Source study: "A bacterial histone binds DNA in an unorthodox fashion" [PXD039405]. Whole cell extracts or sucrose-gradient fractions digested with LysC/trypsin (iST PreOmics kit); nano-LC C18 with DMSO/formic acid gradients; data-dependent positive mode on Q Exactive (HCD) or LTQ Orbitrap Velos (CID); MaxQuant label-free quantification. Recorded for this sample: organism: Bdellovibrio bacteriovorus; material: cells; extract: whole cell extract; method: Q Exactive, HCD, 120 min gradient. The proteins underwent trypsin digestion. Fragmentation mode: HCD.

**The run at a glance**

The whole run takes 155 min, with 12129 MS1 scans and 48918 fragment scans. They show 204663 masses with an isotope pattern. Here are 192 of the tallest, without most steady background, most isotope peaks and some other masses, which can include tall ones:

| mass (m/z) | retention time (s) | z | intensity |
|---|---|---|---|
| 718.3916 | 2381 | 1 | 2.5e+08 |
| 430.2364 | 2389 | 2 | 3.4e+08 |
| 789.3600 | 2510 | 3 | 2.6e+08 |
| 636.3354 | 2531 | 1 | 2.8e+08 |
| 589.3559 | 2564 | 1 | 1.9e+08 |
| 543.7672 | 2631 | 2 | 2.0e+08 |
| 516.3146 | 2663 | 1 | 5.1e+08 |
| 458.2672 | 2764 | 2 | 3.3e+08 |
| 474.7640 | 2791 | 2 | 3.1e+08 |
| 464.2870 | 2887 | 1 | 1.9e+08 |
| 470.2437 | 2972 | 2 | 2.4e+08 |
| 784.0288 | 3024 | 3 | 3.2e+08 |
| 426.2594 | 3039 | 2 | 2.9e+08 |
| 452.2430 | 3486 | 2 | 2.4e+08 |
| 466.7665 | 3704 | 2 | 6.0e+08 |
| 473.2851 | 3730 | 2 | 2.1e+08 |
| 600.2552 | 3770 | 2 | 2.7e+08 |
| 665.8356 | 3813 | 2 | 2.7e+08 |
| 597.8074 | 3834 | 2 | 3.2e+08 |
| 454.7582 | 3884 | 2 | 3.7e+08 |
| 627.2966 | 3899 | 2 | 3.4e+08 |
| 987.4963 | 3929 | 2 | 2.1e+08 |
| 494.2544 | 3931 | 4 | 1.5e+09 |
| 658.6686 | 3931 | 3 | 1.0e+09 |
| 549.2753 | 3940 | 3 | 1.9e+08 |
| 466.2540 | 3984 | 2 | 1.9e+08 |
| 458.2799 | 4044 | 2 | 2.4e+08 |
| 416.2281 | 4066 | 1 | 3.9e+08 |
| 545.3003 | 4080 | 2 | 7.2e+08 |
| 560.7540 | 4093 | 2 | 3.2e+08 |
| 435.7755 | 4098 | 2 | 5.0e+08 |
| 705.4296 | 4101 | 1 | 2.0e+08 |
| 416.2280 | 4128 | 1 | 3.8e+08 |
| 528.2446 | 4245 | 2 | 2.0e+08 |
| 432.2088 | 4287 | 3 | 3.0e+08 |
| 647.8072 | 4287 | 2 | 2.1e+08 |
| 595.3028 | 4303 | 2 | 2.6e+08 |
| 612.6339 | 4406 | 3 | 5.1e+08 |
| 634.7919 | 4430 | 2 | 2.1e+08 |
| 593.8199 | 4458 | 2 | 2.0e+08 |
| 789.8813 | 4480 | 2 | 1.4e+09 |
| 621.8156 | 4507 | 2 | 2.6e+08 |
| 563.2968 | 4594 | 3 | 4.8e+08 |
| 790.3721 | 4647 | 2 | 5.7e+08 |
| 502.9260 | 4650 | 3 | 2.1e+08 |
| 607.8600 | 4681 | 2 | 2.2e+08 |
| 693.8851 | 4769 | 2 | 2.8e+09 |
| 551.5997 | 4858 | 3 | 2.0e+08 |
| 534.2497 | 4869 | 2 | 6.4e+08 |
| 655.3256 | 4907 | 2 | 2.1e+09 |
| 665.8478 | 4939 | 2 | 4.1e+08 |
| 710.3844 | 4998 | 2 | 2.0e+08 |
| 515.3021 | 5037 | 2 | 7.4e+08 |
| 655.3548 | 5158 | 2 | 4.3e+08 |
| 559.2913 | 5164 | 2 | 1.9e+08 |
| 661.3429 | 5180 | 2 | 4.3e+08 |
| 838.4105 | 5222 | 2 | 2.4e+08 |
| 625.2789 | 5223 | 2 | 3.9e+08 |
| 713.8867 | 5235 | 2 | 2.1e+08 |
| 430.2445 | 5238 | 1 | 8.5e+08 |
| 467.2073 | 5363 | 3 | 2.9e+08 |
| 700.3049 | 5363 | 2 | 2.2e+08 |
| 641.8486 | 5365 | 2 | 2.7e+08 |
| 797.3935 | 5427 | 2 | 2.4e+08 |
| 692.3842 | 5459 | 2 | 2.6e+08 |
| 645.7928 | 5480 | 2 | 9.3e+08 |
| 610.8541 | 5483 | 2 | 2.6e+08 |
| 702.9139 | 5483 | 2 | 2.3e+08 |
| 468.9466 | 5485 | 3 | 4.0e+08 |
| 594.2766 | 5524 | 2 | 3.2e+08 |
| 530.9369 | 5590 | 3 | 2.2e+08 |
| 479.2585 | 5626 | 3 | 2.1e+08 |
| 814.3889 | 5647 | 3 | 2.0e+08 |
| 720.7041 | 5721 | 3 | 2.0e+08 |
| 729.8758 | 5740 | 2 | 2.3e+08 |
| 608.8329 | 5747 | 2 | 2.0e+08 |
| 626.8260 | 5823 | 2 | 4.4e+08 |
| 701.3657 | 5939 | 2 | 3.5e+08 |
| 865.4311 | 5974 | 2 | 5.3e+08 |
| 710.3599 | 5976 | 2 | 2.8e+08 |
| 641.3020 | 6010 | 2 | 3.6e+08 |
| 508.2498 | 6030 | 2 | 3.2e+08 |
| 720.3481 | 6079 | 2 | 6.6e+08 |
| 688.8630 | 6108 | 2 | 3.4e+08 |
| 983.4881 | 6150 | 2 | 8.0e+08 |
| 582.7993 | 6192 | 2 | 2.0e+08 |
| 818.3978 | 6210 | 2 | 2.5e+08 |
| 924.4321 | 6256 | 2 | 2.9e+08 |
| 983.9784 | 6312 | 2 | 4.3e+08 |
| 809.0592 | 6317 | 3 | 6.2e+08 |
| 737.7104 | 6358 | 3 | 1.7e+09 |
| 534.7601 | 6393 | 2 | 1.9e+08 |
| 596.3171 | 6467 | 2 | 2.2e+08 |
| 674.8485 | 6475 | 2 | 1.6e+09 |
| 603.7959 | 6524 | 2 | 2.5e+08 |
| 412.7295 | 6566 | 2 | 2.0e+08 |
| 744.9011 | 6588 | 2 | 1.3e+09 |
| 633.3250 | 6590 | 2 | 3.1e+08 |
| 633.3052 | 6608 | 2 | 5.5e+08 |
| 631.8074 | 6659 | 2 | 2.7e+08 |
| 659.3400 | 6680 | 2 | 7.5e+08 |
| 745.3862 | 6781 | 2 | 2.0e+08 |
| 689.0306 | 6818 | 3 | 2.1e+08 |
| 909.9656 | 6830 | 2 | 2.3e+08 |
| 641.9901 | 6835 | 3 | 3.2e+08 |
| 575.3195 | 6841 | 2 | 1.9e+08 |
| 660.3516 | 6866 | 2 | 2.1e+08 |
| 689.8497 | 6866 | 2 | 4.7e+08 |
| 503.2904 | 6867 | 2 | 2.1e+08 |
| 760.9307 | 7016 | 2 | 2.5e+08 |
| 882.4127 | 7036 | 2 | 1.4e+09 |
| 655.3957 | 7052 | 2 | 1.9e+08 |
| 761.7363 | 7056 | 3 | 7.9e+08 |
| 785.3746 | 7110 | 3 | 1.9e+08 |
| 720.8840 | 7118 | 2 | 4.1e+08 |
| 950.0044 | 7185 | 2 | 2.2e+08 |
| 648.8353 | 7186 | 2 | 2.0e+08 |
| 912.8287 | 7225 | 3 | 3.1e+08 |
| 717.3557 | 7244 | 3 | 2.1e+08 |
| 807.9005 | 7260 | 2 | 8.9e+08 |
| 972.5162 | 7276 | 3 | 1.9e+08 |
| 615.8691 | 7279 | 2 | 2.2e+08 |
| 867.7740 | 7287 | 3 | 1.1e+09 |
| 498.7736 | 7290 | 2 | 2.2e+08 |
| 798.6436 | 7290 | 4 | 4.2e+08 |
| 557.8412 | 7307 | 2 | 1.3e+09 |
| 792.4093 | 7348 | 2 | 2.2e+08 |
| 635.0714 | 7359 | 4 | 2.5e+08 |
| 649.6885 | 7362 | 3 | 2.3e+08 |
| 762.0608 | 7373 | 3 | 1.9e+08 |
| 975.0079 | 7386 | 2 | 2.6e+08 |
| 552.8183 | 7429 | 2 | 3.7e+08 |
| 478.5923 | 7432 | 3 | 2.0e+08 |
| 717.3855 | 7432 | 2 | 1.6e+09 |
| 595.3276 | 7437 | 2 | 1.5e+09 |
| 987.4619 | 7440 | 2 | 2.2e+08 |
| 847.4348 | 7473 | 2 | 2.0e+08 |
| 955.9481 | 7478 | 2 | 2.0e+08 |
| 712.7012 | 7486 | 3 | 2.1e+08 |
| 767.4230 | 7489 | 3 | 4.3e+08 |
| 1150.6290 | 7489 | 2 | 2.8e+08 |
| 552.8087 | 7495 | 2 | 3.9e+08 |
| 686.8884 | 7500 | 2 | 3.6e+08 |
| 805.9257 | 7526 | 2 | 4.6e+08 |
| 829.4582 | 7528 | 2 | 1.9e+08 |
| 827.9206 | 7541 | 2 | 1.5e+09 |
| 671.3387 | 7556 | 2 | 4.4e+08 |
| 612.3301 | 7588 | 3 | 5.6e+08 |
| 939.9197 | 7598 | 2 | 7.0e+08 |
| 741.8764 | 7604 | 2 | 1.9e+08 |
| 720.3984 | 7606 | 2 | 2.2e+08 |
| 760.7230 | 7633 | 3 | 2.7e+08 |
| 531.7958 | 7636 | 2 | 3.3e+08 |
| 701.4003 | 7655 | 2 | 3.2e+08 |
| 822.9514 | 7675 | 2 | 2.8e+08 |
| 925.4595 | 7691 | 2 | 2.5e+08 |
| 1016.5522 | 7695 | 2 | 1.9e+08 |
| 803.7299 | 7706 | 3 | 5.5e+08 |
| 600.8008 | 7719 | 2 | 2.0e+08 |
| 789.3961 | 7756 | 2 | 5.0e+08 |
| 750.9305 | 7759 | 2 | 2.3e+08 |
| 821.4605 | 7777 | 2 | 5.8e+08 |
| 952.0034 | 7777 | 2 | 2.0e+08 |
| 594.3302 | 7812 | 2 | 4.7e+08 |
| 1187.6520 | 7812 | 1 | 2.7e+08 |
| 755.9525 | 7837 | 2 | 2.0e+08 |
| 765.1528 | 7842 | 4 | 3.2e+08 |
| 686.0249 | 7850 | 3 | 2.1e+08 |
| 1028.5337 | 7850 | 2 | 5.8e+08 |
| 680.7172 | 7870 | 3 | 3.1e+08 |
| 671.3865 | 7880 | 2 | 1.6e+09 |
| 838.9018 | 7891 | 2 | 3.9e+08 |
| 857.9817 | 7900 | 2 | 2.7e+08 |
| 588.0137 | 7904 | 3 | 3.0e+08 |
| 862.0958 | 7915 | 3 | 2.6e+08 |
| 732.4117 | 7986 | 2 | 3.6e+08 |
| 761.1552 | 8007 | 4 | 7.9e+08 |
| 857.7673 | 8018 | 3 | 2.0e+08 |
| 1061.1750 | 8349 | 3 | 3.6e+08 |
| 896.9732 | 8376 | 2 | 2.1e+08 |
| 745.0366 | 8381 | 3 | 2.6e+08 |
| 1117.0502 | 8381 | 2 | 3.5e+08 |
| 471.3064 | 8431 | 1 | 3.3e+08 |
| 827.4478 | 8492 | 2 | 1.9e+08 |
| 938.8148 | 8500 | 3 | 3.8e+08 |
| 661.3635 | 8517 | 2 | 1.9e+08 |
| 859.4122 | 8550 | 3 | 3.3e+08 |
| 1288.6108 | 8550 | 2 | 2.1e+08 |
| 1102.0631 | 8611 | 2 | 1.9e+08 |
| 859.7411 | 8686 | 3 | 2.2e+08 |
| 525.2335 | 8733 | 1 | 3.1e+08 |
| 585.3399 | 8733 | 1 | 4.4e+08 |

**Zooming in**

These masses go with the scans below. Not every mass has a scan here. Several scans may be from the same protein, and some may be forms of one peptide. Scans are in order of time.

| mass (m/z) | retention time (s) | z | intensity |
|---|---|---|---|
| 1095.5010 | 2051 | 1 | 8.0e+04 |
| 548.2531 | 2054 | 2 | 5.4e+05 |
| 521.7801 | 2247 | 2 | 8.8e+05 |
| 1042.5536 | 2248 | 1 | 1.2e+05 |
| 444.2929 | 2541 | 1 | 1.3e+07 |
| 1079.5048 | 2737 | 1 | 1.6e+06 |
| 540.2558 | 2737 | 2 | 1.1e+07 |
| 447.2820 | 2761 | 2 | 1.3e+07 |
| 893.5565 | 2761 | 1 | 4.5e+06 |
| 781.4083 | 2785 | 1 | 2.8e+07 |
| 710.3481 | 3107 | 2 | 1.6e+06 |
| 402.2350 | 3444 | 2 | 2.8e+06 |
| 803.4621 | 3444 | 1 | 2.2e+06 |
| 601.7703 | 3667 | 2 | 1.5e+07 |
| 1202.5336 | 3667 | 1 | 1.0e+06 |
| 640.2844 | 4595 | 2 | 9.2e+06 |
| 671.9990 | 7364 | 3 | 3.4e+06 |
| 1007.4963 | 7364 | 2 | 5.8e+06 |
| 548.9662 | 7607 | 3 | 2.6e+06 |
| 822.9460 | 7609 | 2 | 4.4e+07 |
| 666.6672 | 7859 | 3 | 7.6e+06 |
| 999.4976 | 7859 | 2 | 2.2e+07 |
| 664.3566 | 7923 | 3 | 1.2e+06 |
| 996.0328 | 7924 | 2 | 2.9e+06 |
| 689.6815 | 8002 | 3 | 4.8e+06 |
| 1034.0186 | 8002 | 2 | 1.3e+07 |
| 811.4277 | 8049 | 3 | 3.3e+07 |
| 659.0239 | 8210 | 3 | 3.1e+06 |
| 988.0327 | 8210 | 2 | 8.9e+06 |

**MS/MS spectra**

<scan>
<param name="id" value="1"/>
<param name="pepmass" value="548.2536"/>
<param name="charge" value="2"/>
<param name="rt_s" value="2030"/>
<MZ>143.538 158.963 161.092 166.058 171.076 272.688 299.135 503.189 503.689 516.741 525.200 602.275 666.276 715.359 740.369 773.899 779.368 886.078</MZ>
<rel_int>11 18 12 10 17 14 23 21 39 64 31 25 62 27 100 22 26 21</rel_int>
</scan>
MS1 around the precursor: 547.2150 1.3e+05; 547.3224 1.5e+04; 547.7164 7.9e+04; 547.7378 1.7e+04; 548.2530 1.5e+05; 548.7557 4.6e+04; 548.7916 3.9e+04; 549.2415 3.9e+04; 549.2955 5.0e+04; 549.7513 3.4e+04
Suggested sequence: STQINEEM[+15.9949]K
Probability correct: 90%
Source protein: Malate dehydrogenase (mdh, Q6MM15)
Ion assignments: 666.28: y_5+, 779.37: y_6+, 602.28: y_5-CH4SO+, 715.36: y_6-CH4SO+, 171.08: b_2-H2O+, 299.14: b_3-H2O+, 161.09: a_2+

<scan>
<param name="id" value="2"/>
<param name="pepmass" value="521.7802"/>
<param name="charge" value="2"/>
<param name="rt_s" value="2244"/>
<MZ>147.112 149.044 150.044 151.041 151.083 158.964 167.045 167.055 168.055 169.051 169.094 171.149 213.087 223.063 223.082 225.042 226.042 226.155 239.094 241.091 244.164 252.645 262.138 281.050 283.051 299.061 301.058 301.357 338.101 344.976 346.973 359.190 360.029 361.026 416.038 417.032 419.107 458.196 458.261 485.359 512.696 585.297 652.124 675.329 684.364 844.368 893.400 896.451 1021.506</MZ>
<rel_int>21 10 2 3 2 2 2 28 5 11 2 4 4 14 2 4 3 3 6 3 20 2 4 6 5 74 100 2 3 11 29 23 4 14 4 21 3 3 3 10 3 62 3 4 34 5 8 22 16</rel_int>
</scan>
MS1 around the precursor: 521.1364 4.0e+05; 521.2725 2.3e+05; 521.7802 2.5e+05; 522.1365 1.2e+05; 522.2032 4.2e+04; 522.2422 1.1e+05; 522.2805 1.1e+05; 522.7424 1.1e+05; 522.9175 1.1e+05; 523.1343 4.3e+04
Suggested sequence: LAREDVPDK
Probability correct: 99%
Source protein: Malate dehydrogenase (mdh, Q6MM15)
Ion assignments: 147.11: y_1+, 262.14: y_2+, 359.19: y_3+, 458.26: y_4+, 585.30: b_5+, 684.36: b_6+, 896.45: b_8+

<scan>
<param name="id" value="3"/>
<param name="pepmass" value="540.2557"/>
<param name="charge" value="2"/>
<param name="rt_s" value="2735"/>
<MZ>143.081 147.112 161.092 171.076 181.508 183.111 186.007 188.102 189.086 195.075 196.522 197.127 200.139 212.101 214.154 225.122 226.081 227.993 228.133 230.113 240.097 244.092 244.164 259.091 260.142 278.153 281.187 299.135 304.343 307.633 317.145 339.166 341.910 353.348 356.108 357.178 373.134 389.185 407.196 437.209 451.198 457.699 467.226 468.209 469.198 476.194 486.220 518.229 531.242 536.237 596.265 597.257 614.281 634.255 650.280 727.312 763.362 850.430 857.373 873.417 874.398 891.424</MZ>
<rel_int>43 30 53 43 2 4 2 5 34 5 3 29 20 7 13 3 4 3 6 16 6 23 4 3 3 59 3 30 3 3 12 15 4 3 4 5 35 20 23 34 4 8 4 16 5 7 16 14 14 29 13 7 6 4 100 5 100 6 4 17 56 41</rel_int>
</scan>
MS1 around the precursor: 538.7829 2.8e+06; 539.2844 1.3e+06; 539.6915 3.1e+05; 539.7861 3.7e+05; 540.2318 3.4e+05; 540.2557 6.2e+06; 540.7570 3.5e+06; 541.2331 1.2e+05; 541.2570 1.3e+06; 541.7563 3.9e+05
Suggested sequence: STQINEEMK
Probability correct: 99%
Source protein: Malate dehydrogenase (mdh, Q6MM15)
Ion assignments: 147.11: y_1+, 278.15: y_2+, 407.20: y_3+, 536.24: y_4+, 650.28: y_5+, 763.36: y_6+, 891.42: y_7+, 189.09: b_2+, 317.15: b_3+, 260.14: y_2-H2O+, 389.19: y_3-H2O+, 518.23: y_4-H2O+, 873.42: y_7-H2O+, 874.40: y_7-NH3+, 437.21: y_7-H2O++, 171.08: b_2-H2O+, 299.14: b_3-H2O+, 161.09: a_2+, 200.14: internal-IN-CO, 212.10: internal-TQ-H2O, 226.08: internal-NE-H2O, 228.13: internal-IN, 230.11: internal-TQ, 244.09: internal-NE, 259.09: internal-EE, 339.17: internal-INE-H2O, 357.18: internal-INE, 373.13: internal-NEE, 486.22: internal-INEE

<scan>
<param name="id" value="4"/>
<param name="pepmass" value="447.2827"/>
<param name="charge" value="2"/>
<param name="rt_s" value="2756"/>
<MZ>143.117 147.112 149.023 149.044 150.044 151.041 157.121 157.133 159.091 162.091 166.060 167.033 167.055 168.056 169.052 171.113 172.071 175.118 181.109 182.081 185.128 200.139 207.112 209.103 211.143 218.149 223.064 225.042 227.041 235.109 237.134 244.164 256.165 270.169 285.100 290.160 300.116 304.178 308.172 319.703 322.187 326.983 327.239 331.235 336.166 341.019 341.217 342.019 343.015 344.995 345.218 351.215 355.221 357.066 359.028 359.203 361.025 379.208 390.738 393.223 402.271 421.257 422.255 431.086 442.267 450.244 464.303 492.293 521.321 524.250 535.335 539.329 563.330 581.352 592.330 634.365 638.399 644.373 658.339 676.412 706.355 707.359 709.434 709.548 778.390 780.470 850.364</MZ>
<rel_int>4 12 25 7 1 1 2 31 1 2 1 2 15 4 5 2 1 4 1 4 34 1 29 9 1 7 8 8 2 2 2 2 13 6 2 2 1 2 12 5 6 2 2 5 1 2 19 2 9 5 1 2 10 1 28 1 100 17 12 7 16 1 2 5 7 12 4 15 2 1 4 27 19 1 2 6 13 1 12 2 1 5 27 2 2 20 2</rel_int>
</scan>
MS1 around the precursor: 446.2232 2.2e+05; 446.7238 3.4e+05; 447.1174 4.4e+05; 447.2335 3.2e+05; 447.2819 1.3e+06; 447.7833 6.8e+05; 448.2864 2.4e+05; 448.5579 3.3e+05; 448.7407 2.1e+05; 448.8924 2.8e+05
Suggested sequence: LAAVHALAK
Probability correct: 99%
Source protein: Malate dehydrogenase (mdh, Q6MM15)
Ion assignments: 147.11: y_1+, 218.15: y_2+, 331.24: y_3+, 402.27: y_4+, 539.33: y_5+, 270.17: y_5++, 638.40: y_6+, 319.70: y_6++, 709.43: y_7+, 355.22: y_7++, 780.47: y_8+, 390.74: y_8++, 185.13: b_2+, 256.17: b_3+, 492.29: b_5+, 563.33: b_6+, 676.41: b_7+, 200.14: y_2-H2O+, 157.13: a_2+, 535.34: a_6+, 308.17: internal-AVH, 322.19: internal-HAL, 379.21: internal-AAVH, 393.22: internal-HALA, 421.26: internal-VHAL

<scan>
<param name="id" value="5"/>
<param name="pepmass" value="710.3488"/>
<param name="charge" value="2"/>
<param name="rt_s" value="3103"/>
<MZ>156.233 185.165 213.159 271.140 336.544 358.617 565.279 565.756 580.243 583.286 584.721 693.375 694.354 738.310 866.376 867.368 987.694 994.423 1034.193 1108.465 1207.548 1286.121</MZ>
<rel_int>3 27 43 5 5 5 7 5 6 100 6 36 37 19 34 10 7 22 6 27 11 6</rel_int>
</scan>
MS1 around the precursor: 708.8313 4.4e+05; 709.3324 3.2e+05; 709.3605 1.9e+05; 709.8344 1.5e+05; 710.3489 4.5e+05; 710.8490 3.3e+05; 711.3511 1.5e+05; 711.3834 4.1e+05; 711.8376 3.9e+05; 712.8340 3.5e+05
Suggested sequence: IVVNGAGASAN[+0.9840]SC[+57.0215]AK
Probability correct: 85%
Other contenders: something unlisted 15%
Source protein: Malate dehydrogenase (mdh, Q6MM15)
Ion assignments: 580.24: y_5+, 738.31: y_7+, 866.38: y_9+, 994.42: y_11+, 1108.47: y_12+, 1207.55: y_13+, 213.16: b_2+, 185.17: a_2+, 271.14: internal-VNG

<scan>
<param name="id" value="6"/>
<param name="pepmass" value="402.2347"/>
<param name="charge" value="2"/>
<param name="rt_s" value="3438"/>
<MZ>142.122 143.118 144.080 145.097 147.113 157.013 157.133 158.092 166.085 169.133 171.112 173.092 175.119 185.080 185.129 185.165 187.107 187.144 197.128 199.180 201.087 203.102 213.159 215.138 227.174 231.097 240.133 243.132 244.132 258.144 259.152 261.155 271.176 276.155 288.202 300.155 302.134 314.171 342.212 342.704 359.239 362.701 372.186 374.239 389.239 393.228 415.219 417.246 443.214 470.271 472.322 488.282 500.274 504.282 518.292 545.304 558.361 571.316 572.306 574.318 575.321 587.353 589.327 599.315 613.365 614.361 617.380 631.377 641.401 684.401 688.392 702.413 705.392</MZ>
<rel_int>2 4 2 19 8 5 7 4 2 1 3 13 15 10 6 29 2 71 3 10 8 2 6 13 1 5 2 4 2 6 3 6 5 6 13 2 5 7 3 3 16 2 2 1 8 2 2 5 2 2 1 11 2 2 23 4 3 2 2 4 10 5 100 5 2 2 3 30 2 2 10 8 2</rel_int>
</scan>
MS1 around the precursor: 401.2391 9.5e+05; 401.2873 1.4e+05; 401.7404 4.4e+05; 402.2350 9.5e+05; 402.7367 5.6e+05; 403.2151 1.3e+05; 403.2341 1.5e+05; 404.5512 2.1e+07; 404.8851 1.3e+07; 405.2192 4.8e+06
Suggested sequence: TLTEALR
Probability correct: 99%
Source protein: Malate dehydrogenase (mdh, Q6MM15)
Ion assignments: 175.12: y_1+, 288.20: y_2+, 359.24: y_3+, 488.28: y_4+, 589.33: y_5+, 702.41: y_6+, 215.14: b_2+, 158.09: y_1-NH3+, 271.18: y_2-NH3+, 342.21: y_3-NH3+, 470.27: y_4-H2O+, 571.32: y_5-H2O+, 572.31: y_5-NH3+, 684.40: y_6-H2O+, 342.70: y_6-H2O++, 197.13: b_2-H2O+, 187.14: a_2+, 393.23: precursor-H2O++, 157.13: internal-AL-CO, 173.09: internal-EA-CO, 185.13: internal-AL, 201.09: internal-EA, 203.10: internal-TE-CO, 231.10: internal-TE, 302.13: internal-TEA, 314.17: internal-EAL, 415.22: internal-LTEA

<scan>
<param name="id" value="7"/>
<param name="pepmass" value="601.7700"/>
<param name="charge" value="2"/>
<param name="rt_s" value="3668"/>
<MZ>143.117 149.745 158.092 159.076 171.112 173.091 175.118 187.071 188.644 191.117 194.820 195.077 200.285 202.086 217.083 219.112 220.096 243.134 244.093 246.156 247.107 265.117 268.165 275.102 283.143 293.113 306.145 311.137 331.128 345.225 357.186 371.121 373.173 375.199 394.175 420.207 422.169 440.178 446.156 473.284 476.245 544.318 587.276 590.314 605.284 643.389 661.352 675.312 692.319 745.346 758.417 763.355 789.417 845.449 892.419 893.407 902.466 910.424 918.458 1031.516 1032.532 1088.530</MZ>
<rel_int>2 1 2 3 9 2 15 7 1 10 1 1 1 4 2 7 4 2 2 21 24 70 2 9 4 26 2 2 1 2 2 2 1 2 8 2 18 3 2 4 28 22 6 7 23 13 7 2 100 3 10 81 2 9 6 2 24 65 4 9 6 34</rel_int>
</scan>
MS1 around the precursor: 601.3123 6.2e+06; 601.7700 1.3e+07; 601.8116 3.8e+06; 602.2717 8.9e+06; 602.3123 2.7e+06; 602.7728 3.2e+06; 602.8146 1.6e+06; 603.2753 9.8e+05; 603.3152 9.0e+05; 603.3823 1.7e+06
Suggested sequence: EYFASETEAR
Probability correct: 99%
Source protein: Malate dehydrogenase (mdh, Q6MM15)
Ion assignments: 175.12: y_1+, 246.16: y_2+, 375.20: y_3+, 476.25: y_4+, 605.28: y_5+, 692.32: y_6+, 763.36: y_7+, 910.42: y_8+, 293.11: b_2+, 440.18: b_3+, 158.09: y_1-NH3+, 357.19: y_3-H2O+, 587.28: y_5-H2O+, 745.35: y_7-H2O+, 373.17: y_7-H2O++, 892.42: y_8-H2O+, 275.10: b_2-H2O+, 422.17: b_3-H2O+, 265.12: a_2+, 159.08: internal-AS, 191.12: internal-FA-CO, 217.08: internal-SE, 219.11: internal-FA, 283.14: internal-YF-CO, 306.15: internal-FAS, 311.14: internal-YF
Probably co-isolated: IGEGSDVAQAVR [z=2] - 171.11: b_2+, 345.23: y_3+, 473.28: y_4+, 544.32: y_5+, 643.39: y_6+, 758.42: y_7+, 845.45: y_8+, 902.47: y_9+, 1031.52: y_10+, 1088.53: y_11+

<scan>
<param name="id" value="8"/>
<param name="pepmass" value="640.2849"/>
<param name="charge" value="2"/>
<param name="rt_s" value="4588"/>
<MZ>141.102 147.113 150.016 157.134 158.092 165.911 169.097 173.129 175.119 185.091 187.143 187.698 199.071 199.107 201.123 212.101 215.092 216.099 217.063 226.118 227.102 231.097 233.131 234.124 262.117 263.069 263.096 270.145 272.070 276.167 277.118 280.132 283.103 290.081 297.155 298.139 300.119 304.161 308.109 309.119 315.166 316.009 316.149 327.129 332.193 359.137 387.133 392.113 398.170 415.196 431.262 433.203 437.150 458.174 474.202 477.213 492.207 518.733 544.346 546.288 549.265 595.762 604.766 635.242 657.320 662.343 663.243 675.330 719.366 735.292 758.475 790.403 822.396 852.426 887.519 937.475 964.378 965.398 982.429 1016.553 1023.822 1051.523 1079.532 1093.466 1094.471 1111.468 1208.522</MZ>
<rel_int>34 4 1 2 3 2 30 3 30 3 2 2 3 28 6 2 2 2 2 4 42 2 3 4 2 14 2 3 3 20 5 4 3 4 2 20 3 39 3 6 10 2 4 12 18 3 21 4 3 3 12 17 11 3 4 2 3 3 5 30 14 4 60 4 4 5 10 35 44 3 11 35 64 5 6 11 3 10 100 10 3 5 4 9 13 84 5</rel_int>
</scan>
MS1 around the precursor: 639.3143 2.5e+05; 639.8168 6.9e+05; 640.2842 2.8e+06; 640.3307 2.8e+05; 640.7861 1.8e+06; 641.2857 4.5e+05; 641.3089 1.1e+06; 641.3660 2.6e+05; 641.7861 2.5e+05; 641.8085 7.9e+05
Suggested sequence: APEC[+57.0215]FEIEER
Probability correct: 99%
Source protein: Malate dehydrogenase (mdh, Q6MM15)
Ion assignments: 175.12: y_1+, 304.16: y_2+, 433.20: y_3+, 546.29: y_4+, 675.33: y_5+, 822.40: y_6+, 982.43: y_7+, 1111.47: y_8+, 1208.52: y_9+, 604.77: y_9++, 169.10: b_2+, 298.14: b_3+, 458.17: b_4+, 158.09: y_1-NH3+, 415.20: y_3-H2O+, 657.32: y_5-H2O+, 965.40: y_7-NH3+, 1093.47: y_8-H2O+, 595.76: y_9-H2O++, 280.13: b_3-H2O+, 141.10: a_2+, 270.15: a_3+, 199.11: internal-PE-CO, 227.10: internal-PE, 272.07: internal-EC[+57.0215]-H2O, 277.12: internal-FE, 290.08: internal-EC[+57.0215], 308.11: internal-C[+57.0215]F, 387.13: internal-PEC[+57.0215], 437.15: internal-EC[+57.0215]F, 663.24: internal-PEC[+57.0215]FE

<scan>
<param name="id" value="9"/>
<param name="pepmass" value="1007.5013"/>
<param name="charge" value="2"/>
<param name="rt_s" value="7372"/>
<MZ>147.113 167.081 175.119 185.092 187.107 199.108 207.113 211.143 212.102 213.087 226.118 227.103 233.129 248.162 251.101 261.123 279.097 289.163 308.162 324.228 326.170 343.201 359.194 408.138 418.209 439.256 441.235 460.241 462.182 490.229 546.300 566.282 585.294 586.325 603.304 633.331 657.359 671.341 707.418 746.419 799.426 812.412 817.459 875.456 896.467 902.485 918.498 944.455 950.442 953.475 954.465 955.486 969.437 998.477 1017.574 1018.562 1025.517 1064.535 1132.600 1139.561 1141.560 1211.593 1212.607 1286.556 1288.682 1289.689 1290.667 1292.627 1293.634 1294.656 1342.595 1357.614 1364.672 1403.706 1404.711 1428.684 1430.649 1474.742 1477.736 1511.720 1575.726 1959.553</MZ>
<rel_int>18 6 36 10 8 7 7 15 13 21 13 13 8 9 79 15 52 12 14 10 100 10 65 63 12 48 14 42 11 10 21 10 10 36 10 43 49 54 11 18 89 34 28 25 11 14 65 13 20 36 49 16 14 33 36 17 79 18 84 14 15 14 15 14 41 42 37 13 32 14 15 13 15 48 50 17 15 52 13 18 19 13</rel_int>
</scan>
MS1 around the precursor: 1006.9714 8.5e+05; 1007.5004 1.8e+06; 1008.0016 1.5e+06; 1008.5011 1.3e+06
Suggested sequence: DPIIFAM[+15.9949]ANPEPEITPDK
Probability correct: 90%
Source protein: Malate dehydrogenase (mdh, Q6MM15)
Ion assignments: 147.11: y_1+, 359.19: y_3+, 460.24: y_4+, 799.43: y_7+, 1025.52: y_9+, 1139.56: y_10+, 1357.61: y_12+, 1428.68: y_13+, 1575.73: y_14+, 213.09: b_2+, 326.17: b_3+, 439.26: b_4+, 586.33: b_5+, 657.36: b_6+, 1293.63: y_12-CH4SO+, 1364.67: y_13-CH4SO+, 308.16: b_3-H2O+, 185.09: a_2+, 998.48: precursor-H2O++, 324.23: internal-PII, 441.24: internal-PEIT, 566.28: internal-PEPEI

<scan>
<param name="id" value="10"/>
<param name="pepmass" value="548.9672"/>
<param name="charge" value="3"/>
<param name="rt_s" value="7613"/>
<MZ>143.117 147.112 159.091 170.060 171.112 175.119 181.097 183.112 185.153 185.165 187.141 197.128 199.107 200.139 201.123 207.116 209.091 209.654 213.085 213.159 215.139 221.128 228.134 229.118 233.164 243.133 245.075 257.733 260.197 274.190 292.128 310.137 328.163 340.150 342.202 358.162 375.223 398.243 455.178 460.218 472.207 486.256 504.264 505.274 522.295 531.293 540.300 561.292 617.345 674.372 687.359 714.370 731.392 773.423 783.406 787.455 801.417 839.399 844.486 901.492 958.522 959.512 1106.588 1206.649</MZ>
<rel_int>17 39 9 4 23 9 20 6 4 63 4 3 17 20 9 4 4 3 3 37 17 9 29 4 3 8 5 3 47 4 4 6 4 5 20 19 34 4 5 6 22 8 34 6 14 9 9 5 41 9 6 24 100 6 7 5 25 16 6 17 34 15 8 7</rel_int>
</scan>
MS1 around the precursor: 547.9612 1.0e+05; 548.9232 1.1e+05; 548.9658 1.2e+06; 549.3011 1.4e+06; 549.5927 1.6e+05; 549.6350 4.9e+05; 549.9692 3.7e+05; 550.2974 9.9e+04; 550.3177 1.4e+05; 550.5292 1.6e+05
Suggested sequence: VLEPTFGGINLEDIK
Probability correct: 99%
Source protein: Malate dehydrogenase (mdh, Q6MM15)
Ion assignments: 147.11: y_1+, 260.20: y_2+, 375.22: y_3+, 504.26: y_4+, 617.35: y_5+, 731.39: y_6+, 844.49: y_7+, 901.49: y_8+, 958.52: y_9+, 1206.65: y_11+, 773.42: y_14++, 213.16: b_2+, 342.20: b_3+, 540.30: b_5+, 687.36: b_6+, 801.42: b_8+, 486.26: y_4-H2O+, 714.37: y_6-NH3+, 522.30: b_5-H2O+, 783.41: b_8-H2O+, 185.17: a_2+, 143.12: internal-GI-CO, 171.11: internal-GI, 181.10: internal-PT-H2O, 199.11: internal-PT, 200.14: internal-IN-CO, 201.12: internal-DI-CO, 215.14: internal-LE-CO, 228.13: internal-IN, 229.12: internal-DI, 243.13: internal-LE, 245.08: internal-ED, 340.15: internal-LED-H2O, 358.16: internal-LED, 460.22: internal-PTFGG

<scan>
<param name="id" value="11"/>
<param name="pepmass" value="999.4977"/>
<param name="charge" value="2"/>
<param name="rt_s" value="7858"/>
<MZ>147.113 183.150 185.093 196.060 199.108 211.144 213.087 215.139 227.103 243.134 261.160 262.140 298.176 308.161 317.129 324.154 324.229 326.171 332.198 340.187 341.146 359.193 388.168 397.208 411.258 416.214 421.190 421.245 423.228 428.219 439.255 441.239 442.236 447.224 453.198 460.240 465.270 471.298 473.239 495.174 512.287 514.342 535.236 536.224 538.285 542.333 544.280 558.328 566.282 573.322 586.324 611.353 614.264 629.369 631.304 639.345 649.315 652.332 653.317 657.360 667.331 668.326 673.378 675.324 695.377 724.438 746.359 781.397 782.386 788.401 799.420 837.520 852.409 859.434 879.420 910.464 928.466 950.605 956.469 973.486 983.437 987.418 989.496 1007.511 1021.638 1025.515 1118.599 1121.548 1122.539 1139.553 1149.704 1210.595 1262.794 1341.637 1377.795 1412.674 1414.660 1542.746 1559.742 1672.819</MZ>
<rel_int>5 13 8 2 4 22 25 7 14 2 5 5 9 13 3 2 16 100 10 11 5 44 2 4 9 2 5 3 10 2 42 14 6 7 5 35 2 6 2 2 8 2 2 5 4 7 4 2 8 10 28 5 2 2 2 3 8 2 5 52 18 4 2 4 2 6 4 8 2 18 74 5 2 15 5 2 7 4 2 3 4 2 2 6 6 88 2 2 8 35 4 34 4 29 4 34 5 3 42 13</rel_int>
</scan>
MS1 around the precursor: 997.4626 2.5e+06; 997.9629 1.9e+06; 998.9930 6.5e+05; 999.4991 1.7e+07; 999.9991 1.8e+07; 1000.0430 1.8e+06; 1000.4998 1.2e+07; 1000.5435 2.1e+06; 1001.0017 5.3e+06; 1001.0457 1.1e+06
Against scan 9, this peptide measures about 16.01 Da lighter. The peaks in common include scan 9's b_5+, b_6+, y_1+, y_3+, y_4+, y_7+, y_9+ and y_10+. Shifted by that mass: that scan's y_13+ to 1412.67, y_14+ to 1559.74.
Suggested sequence: DPIIFAMANPEPEITPDK
Probability correct: 99%
Source protein: Malate dehydrogenase (mdh, Q6MM15)
Ion assignments: 147.11: y_1+, 262.14: y_2+, 359.19: y_3+, 460.24: y_4+, 573.32: y_5+, 799.42: y_7+, 928.47: y_8+, 1025.52: y_9+, 1139.55: y_10+, 1210.60: y_11+, 1341.64: y_12+, 1412.67: y_13+, 1559.74: y_14+, 1672.82: y_15+, 213.09: b_2+, 326.17: b_3+, 439.26: b_4+, 586.32: b_5+, 657.36: b_6+, 788.40: b_7+, 859.43: b_8+, 973.49: b_9+, 782.39: y_7-NH3+, 1007.51: y_9-H2O+, 1121.55: y_10-H2O+, 1122.54: y_10-NH3+, 308.16: b_3-H2O+, 421.25: b_4-H2O+, 639.35: b_6-H2O+, 185.09: a_2+, 298.18: a_3+, 411.26: a_4+, 558.33: a_5+, 629.37: a_6+, 183.15: internal-PI-CO, 199.11: internal-TP, 211.14: internal-PI, 215.14: internal-IT, 227.10: internal-PE, 261.16: internal-IF, 317.13: internal-MAN, 324.15: internal-PEP, 324.23: internal-PII, 332.20: internal-IFA, 340.19: internal-PEI, 341.15: internal-NPE, 388.17: internal-AMAN, 421.19: internal-FAMA, 453.20: internal-PEPE, 471.30: internal-PIIF, 538.29: internal-PEITP, 542.33: internal-PIIFA, 566.28: internal-PEPEI, 653.32: internal-PEITPD, 667.33: internal-PEPEIT, 673.38: internal-PIIFAM
Probably co-isolated: ELTDYDLQALLLVHDLK [z=2] - 243.13: b_2+, 512.29: y_4+, 611.35: y_5+, 724.44: y_6+, 837.52: y_7+, 950.61: y_8+, 1021.64: y_9+, 1149.70: y_10+

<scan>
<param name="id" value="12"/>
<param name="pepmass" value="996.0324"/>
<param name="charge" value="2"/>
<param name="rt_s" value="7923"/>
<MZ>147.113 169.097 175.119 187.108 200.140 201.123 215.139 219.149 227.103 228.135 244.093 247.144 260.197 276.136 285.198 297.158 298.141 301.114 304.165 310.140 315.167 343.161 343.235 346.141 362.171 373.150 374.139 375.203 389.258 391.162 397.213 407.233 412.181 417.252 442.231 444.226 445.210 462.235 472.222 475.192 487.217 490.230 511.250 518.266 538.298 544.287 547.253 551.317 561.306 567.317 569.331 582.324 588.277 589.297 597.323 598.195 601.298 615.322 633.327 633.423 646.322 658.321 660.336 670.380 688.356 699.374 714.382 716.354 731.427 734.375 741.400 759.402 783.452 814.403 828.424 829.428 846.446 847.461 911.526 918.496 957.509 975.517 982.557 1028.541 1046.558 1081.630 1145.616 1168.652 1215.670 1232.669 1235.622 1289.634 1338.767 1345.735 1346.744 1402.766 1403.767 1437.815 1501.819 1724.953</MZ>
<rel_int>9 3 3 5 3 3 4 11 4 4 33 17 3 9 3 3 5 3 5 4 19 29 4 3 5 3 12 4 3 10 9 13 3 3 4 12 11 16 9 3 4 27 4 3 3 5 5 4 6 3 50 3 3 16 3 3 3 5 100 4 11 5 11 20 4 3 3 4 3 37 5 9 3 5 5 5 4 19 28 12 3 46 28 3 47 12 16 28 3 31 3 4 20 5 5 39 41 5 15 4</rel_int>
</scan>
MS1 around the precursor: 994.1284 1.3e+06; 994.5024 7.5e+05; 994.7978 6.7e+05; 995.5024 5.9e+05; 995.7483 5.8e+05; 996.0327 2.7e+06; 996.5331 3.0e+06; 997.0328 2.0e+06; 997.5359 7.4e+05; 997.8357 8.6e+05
Suggested sequence: GADVFVGLSVAGALTPEM[+15.9949]LK
Probability correct: 99%
Source protein: Malate dehydrogenase (mdh, Q6MM15)
Ion assignments: 147.11: y_1+, 260.20: y_2+, 407.23: y_3+, 633.33: y_5+, 734.38: y_6+, 847.46: y_7+, 918.50: y_8+, 975.52: y_9+, 1046.56: y_10+, 1145.62: y_11+, 1232.67: y_12+, 1345.74: y_13+, 1402.77: y_14+, 1501.82: y_15+, 244.09: b_3+, 343.16: b_4+, 490.23: b_5+, 589.30: b_6+, 646.32: b_7+, 759.40: b_8+, 846.45: b_9+, 343.24: y_3-CH4SO+, 518.27: y_4-H2O+, 569.33: y_5-CH4SO+, 615.32: y_5-H2O+, 670.38: y_6-CH4SO+, 911.53: y_9-CH4SO+, 957.51: y_9-H2O+, 982.56: y_10-CH4SO+, 1028.54: y_10-H2O+, 1081.63: y_11-CH4SO+, 1168.65: y_12-CH4SO+, 1338.77: y_14-CH4SO+, 472.22: b_5-H2O+, 741.40: b_8-H2O+, 828.42: b_9-H2O+, 315.17: a_4+, 462.24: a_5+, 561.31: a_6+, 169.10: internal-SV-H2O, 187.11: internal-SV, 201.12: internal-LS, 215.14: internal-LT, 219.15: internal-VF-CO, 227.10: internal-PE, 228.14: internal-VAG, 247.14: internal-VF, 304.17: internal-FVG, 362.17: internal-DVF, 374.14: internal-PEM[+15.9949], 417.25: internal-FVGL, 829.43: b_9-H2O+ M+1, 1346.74: y_13+ M+1, 1403.77: y_14+ M+1

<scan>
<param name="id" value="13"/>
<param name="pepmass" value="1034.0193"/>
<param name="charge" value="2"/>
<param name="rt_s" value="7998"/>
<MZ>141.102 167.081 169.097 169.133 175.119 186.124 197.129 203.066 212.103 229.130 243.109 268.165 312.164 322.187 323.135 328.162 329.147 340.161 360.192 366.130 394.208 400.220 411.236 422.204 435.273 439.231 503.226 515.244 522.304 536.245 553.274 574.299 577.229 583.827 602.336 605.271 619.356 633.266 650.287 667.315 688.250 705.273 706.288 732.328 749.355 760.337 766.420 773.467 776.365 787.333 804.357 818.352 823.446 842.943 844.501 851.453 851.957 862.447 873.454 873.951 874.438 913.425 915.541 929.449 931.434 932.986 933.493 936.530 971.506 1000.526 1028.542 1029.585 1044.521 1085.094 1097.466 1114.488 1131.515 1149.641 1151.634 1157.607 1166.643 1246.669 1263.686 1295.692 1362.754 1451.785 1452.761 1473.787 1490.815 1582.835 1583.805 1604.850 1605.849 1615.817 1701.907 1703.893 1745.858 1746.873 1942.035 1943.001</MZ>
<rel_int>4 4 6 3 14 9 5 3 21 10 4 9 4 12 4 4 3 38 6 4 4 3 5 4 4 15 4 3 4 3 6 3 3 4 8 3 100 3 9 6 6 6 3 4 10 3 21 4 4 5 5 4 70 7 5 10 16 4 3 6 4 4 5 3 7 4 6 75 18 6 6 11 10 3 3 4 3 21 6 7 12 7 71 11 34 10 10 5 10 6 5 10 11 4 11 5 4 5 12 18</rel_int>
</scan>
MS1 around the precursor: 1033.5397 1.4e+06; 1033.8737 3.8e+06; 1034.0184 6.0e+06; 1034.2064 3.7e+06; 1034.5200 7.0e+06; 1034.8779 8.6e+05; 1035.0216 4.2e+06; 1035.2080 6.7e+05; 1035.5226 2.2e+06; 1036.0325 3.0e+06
Suggested sequence: SDYPNQVNNVLGFPSIFR
Probability correct: 99%
Source protein: Malate dehydrogenase (mdh, Q6MM15)
Ion assignments: 175.12: y_1+, 322.19: y_2+, 435.27: y_3+, 522.30: y_4+, 619.36: y_5+, 766.42: y_6+, 823.45: y_7+, 936.53: y_8+, 1149.64: y_10+, 1263.69: y_11+, 1362.75: y_12+, 1490.82: y_13+, 1604.85: y_14+, 1701.91: y_15+, 851.45: y_15++, 932.99: y_16++, 203.07: b_2+, 366.13: b_3+, 577.23: b_5+, 705.27: b_6+, 804.36: b_7+, 1131.52: b_10+, 1745.86: b_16+, 602.34: y_5-NH3+, 1246.67: y_11-NH3+, 1473.79: y_13-NH3+, 842.94: y_15-NH3++, 688.25: b_6-NH3+, 787.33: b_7-NH3+, 1114.49: b_10-NH3+, 212.10: internal-PN, 243.11: internal-NQ, 328.16: internal-VNN, 340.16: internal-PNQ, 439.23: internal-PNQV, 503.23: internal-YPNQ, 553.27: internal-PNQVN, 667.32: internal-PNQVNN, 851.96: y_15++ M+1, 933.49: y_16++ M+1, 1605.85: y_14+ M+1, 1746.87: b_16+ M+1

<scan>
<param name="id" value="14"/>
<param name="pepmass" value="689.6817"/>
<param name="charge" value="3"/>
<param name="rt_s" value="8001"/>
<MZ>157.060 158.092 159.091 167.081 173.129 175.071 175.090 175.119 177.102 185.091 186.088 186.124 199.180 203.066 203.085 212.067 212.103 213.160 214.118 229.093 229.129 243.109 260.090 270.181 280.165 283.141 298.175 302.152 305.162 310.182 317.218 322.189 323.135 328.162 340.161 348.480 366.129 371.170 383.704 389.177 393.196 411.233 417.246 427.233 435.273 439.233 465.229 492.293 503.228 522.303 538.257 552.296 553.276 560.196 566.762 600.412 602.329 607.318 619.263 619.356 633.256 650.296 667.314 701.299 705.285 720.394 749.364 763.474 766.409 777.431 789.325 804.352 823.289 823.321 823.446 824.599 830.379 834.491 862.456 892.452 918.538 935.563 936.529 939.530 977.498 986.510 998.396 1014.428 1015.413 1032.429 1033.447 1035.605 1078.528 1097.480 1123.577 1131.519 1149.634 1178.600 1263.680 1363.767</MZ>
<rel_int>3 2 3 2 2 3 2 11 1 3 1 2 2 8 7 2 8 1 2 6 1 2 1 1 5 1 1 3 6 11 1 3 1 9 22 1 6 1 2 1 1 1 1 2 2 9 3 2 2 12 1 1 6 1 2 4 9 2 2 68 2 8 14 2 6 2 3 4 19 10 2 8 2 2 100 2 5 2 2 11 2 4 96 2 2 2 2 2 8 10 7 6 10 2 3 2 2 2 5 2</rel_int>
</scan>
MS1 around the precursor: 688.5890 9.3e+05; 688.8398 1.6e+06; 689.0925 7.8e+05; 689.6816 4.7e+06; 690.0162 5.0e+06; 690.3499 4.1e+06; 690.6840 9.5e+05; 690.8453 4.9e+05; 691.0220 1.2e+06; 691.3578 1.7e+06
The same neutral mass as scan 13, in a different charge state and at about the same time. Shared peaks include that scan's y_2+, y_3+, y_4+, y_5+, y_7+, y_8+, y_10+ and y_11+.
Suggested sequence: SDYPNQVNNVLGFPSIFR
Probability correct: 99%
Source protein: Malate dehydrogenase (mdh, Q6MM15)
Ion assignments: 175.12: y_1+, 322.19: y_2+, 435.27: y_3+, 522.30: y_4+, 619.36: y_5+, 310.18: y_5++, 823.45: y_7+, 936.53: y_8+, 1035.61: y_9+, 1149.63: y_10+, 1263.68: y_11+, 203.07: b_2+, 366.13: b_3+, 705.29: b_6+, 804.35: b_7+, 1032.43: b_9+, 158.09: y_1-NH3+, 305.16: y_2-NH3+, 602.33: y_5-NH3+, 560.20: b_5-NH3+, 1014.43: b_9-H2O+, 1015.41: b_9-NH3+, 175.07: a_2+, 167.08: internal-PS-H2O, 185.09: internal-PS, 186.12: internal-VN-CO, 212.10: internal-PN, 213.16: internal-VL, 214.12: internal-VN, 229.09: internal-NN, 243.11: internal-NQ, 270.18: internal-VLG, 280.17: internal-PSI-H2O, 298.18: internal-PSI, 302.15: internal-GFP, 328.16: internal-VNN, 340.16: internal-PNQ, 417.25: internal-VLGF, 427.23: internal-VNNV, 439.23: internal-PNQV, 503.23: internal-YPNQ, 553.28: internal-PNQVN, 667.31: internal-PNQVNN

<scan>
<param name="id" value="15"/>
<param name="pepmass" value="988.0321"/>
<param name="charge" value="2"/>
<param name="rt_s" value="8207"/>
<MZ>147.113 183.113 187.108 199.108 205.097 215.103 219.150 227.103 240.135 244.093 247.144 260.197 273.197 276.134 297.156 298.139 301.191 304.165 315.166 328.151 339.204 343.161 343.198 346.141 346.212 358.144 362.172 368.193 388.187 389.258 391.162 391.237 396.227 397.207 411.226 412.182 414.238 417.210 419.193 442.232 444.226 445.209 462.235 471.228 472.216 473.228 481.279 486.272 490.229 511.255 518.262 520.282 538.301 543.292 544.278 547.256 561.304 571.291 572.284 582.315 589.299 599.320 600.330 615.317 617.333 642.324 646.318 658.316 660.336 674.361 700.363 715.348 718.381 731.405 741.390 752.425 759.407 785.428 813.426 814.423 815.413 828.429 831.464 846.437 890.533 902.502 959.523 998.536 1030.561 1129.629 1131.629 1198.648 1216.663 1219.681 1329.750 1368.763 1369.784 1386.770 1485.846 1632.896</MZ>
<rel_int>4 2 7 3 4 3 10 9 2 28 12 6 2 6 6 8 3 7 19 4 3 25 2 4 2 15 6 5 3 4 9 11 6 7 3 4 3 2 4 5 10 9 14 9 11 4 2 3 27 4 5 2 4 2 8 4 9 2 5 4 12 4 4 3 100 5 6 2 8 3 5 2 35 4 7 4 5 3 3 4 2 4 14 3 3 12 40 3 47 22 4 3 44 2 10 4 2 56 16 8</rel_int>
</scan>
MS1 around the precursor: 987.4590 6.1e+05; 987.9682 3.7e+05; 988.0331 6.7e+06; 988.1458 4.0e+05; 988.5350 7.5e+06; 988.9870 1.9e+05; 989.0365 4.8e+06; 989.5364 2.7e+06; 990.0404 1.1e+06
Against scan 12, the neutral mass is about 16.00 Da lighter. Shared peaks include scan 12's b_4+, b_5+, b_6+, b_7+, b_8+, b_9+, y_1+ and y_2+. Moved by the same mass: scan 12's y_3+ to 391.24, y_5+ to 617.33, y_6+ to 718.38, y_7+ to 831.46, y_8+ to 902.50.
Suggested sequence: GADVFVGLSVAGALTPEMLK
Probability correct: 99%
Source protein: Malate dehydrogenase (mdh, Q6MM15)
Ion assignments: 147.11: y_1+, 260.20: y_2+, 391.24: y_3+, 520.28: y_4+, 617.33: y_5+, 718.38: y_6+, 831.46: y_7+, 902.50: y_8+, 959.52: y_9+, 1030.56: y_10+, 1129.63: y_11+, 1216.66: y_12+, 1329.75: y_13+, 1386.77: y_14+, 1485.85: y_15+, 1632.90: y_16+, 244.09: b_3+, 343.16: b_4+, 490.23: b_5+, 589.30: b_6+, 646.32: b_7+, 759.41: b_8+, 846.44: b_9+, 599.32: y_5-H2O+, 700.36: y_6-H2O+, 1198.65: y_12-H2O+, 1368.76: y_14-H2O+, 472.22: b_5-H2O+, 571.29: b_6-H2O+, 741.39: b_8-H2O+, 828.43: b_9-H2O+, 998.54: b_11-H2O+, 315.17: a_4+, 462.24: a_5+, 561.30: a_6+, 731.41: a_8+, 187.11: internal-SV, 199.11: internal-TP, 215.10: internal-DV, 219.15: internal-VF-CO, 227.10: internal-PE, 247.14: internal-VF, 304.17: internal-FVG, 328.15: internal-TPE, 343.20: internal-GALT, 346.21: internal-VFV, 358.14: internal-PEM, 362.17: internal-DVF, 471.23: internal-PEML

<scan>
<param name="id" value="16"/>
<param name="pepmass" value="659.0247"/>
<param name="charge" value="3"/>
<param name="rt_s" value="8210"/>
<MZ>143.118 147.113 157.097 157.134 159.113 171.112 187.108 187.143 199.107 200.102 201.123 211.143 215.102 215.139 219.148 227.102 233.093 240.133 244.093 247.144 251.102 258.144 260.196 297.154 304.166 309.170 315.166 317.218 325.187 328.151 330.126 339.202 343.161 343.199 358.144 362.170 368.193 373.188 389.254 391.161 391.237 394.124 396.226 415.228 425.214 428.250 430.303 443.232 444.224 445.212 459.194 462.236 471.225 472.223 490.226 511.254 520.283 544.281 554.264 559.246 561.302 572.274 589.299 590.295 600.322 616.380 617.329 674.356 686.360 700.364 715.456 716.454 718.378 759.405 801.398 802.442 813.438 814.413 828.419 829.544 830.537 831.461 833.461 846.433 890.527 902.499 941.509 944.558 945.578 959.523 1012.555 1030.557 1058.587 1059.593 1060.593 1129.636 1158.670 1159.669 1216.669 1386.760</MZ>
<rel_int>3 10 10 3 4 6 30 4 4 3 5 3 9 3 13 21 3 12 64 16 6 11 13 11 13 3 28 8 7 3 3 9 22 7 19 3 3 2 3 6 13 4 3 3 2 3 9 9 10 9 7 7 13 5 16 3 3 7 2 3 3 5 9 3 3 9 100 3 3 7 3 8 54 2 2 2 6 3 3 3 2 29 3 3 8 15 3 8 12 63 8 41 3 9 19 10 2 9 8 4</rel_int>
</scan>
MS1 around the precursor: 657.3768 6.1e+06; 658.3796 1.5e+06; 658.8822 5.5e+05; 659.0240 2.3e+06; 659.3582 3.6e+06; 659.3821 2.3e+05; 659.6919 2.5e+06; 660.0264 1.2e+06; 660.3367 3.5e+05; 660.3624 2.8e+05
Same neutral mass as scan 15, in a different charge state and at about the same time. Shared peaks include scan 15's y_6+, y_7+, y_8+, y_9+, y_10+, y_11+, y_12+ and y_14+.
Suggested sequence: GADVFVGLSVAGALTPEMLK
Probability correct: 99%
Source protein: Malate dehydrogenase (mdh, Q6MM15)
Ion assignments: 147.11: y_1+, 260.20: y_2+, 391.24: y_3+, 520.28: y_4+, 617.33: y_5+, 309.17: y_5++, 718.38: y_6+, 831.46: y_7+, 902.50: y_8+, 959.52: y_9+, 1030.56: y_10+, 1129.64: y_11+, 1216.67: y_12+, 1386.76: y_14+, 244.09: b_3+, 343.16: b_4+, 490.23: b_5+, 589.30: b_6+, 759.41: b_8+, 846.43: b_9+, 700.36: y_6-H2O+, 941.51: y_9-H2O+, 1012.56: y_10-H2O+, 600.32: y_12-NH3++, 472.22: b_5-H2O+, 828.42: b_9-H2O+, 315.17: a_4+, 462.24: a_5+, 561.30: a_6+, 143.12: internal-GL-CO, 157.10: internal-VG, 159.11: internal-SV-CO, 171.11: internal-GL, 187.11: internal-SV, 187.14: internal-LT-CO, 199.11: internal-TP, 200.10: internal-AGA, 201.12: internal-LS, 215.10: internal-DV, 215.14: internal-LT, 219.15: internal-VF-CO, 227.10: internal-PE, 240.13: internal-GLS-H2O, 247.14: internal-VF, 258.14: internal-GLS, 304.17: internal-FVG, 328.15: internal-TPE, 343.20: internal-GALT, 358.14: internal-PEM, 362.17: internal-DVF, 459.19: internal-TPEM, 471.23: internal-PEML

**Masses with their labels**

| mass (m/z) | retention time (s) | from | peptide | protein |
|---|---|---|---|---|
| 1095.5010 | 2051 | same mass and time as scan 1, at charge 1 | STQINEEM[+15.9949]K | mdh |
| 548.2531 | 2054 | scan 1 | STQINEEM[+15.9949]K | mdh |
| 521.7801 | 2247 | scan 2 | LAREDVPDK | mdh |
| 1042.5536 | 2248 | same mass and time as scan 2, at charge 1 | LAREDVPDK | mdh |
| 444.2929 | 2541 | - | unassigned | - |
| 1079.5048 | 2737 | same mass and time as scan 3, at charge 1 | STQINEEMK | mdh |
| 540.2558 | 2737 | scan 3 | STQINEEMK | mdh |
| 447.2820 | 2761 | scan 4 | LAAVHALAK | mdh |
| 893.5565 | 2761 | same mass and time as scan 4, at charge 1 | LAAVHALAK | mdh |
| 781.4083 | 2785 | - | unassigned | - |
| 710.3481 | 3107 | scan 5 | IVVNGAGASAN[+0.9840]SC[+57.0215]AK | mdh |
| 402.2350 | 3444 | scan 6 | TLTEALR | mdh |
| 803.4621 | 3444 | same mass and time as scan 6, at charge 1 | TLTEALR | mdh |
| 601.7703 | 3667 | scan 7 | EYFASETEAR | mdh |
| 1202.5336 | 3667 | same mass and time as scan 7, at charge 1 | EYFASETEAR | mdh |
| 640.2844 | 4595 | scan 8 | APEC[+57.0215]FEIEER | mdh |
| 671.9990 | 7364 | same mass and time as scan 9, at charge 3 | DPIIFAM[+15.9949]ANPEPEITPDK | mdh |
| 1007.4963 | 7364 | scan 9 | DPIIFAM[+15.9949]ANPEPEITPDK | mdh |
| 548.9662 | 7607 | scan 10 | VLEPTFGGINLEDIK | mdh |
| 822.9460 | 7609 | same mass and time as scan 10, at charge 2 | VLEPTFGGINLEDIK | mdh |
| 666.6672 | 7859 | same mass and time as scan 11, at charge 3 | DPIIFAMANPEPEITPDK | mdh |
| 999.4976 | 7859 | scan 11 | DPIIFAMANPEPEITPDK | mdh |
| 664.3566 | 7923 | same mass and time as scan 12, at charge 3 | GADVFVGLSVAGALTPEM[+15.9949]LK | mdh |
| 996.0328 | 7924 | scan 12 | GADVFVGLSVAGALTPEM[+15.9949]LK | mdh |
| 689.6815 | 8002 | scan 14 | SDYPNQVNNVLGFPSIFR | mdh |
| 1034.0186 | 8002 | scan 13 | SDYPNQVNNVLGFPSIFR | mdh |
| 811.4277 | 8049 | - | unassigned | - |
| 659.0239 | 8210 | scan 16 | GADVFVGLSVAGALTPEMLK | mdh |
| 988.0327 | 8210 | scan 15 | GADVFVGLSVAGALTPEMLK | mdh |

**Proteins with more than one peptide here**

- Scans 1, 2, 3, 4, 5, 6, 7, 8, 9, 10, 11, 12, 13, 14, 15 and 16: 11 peptides of Malate dehydrogenase (mdh, Q6MM15). These scans cover residues 15-39, 80-94, 128-164, 169-186, 201-218 and 225-251 of its 657 residues.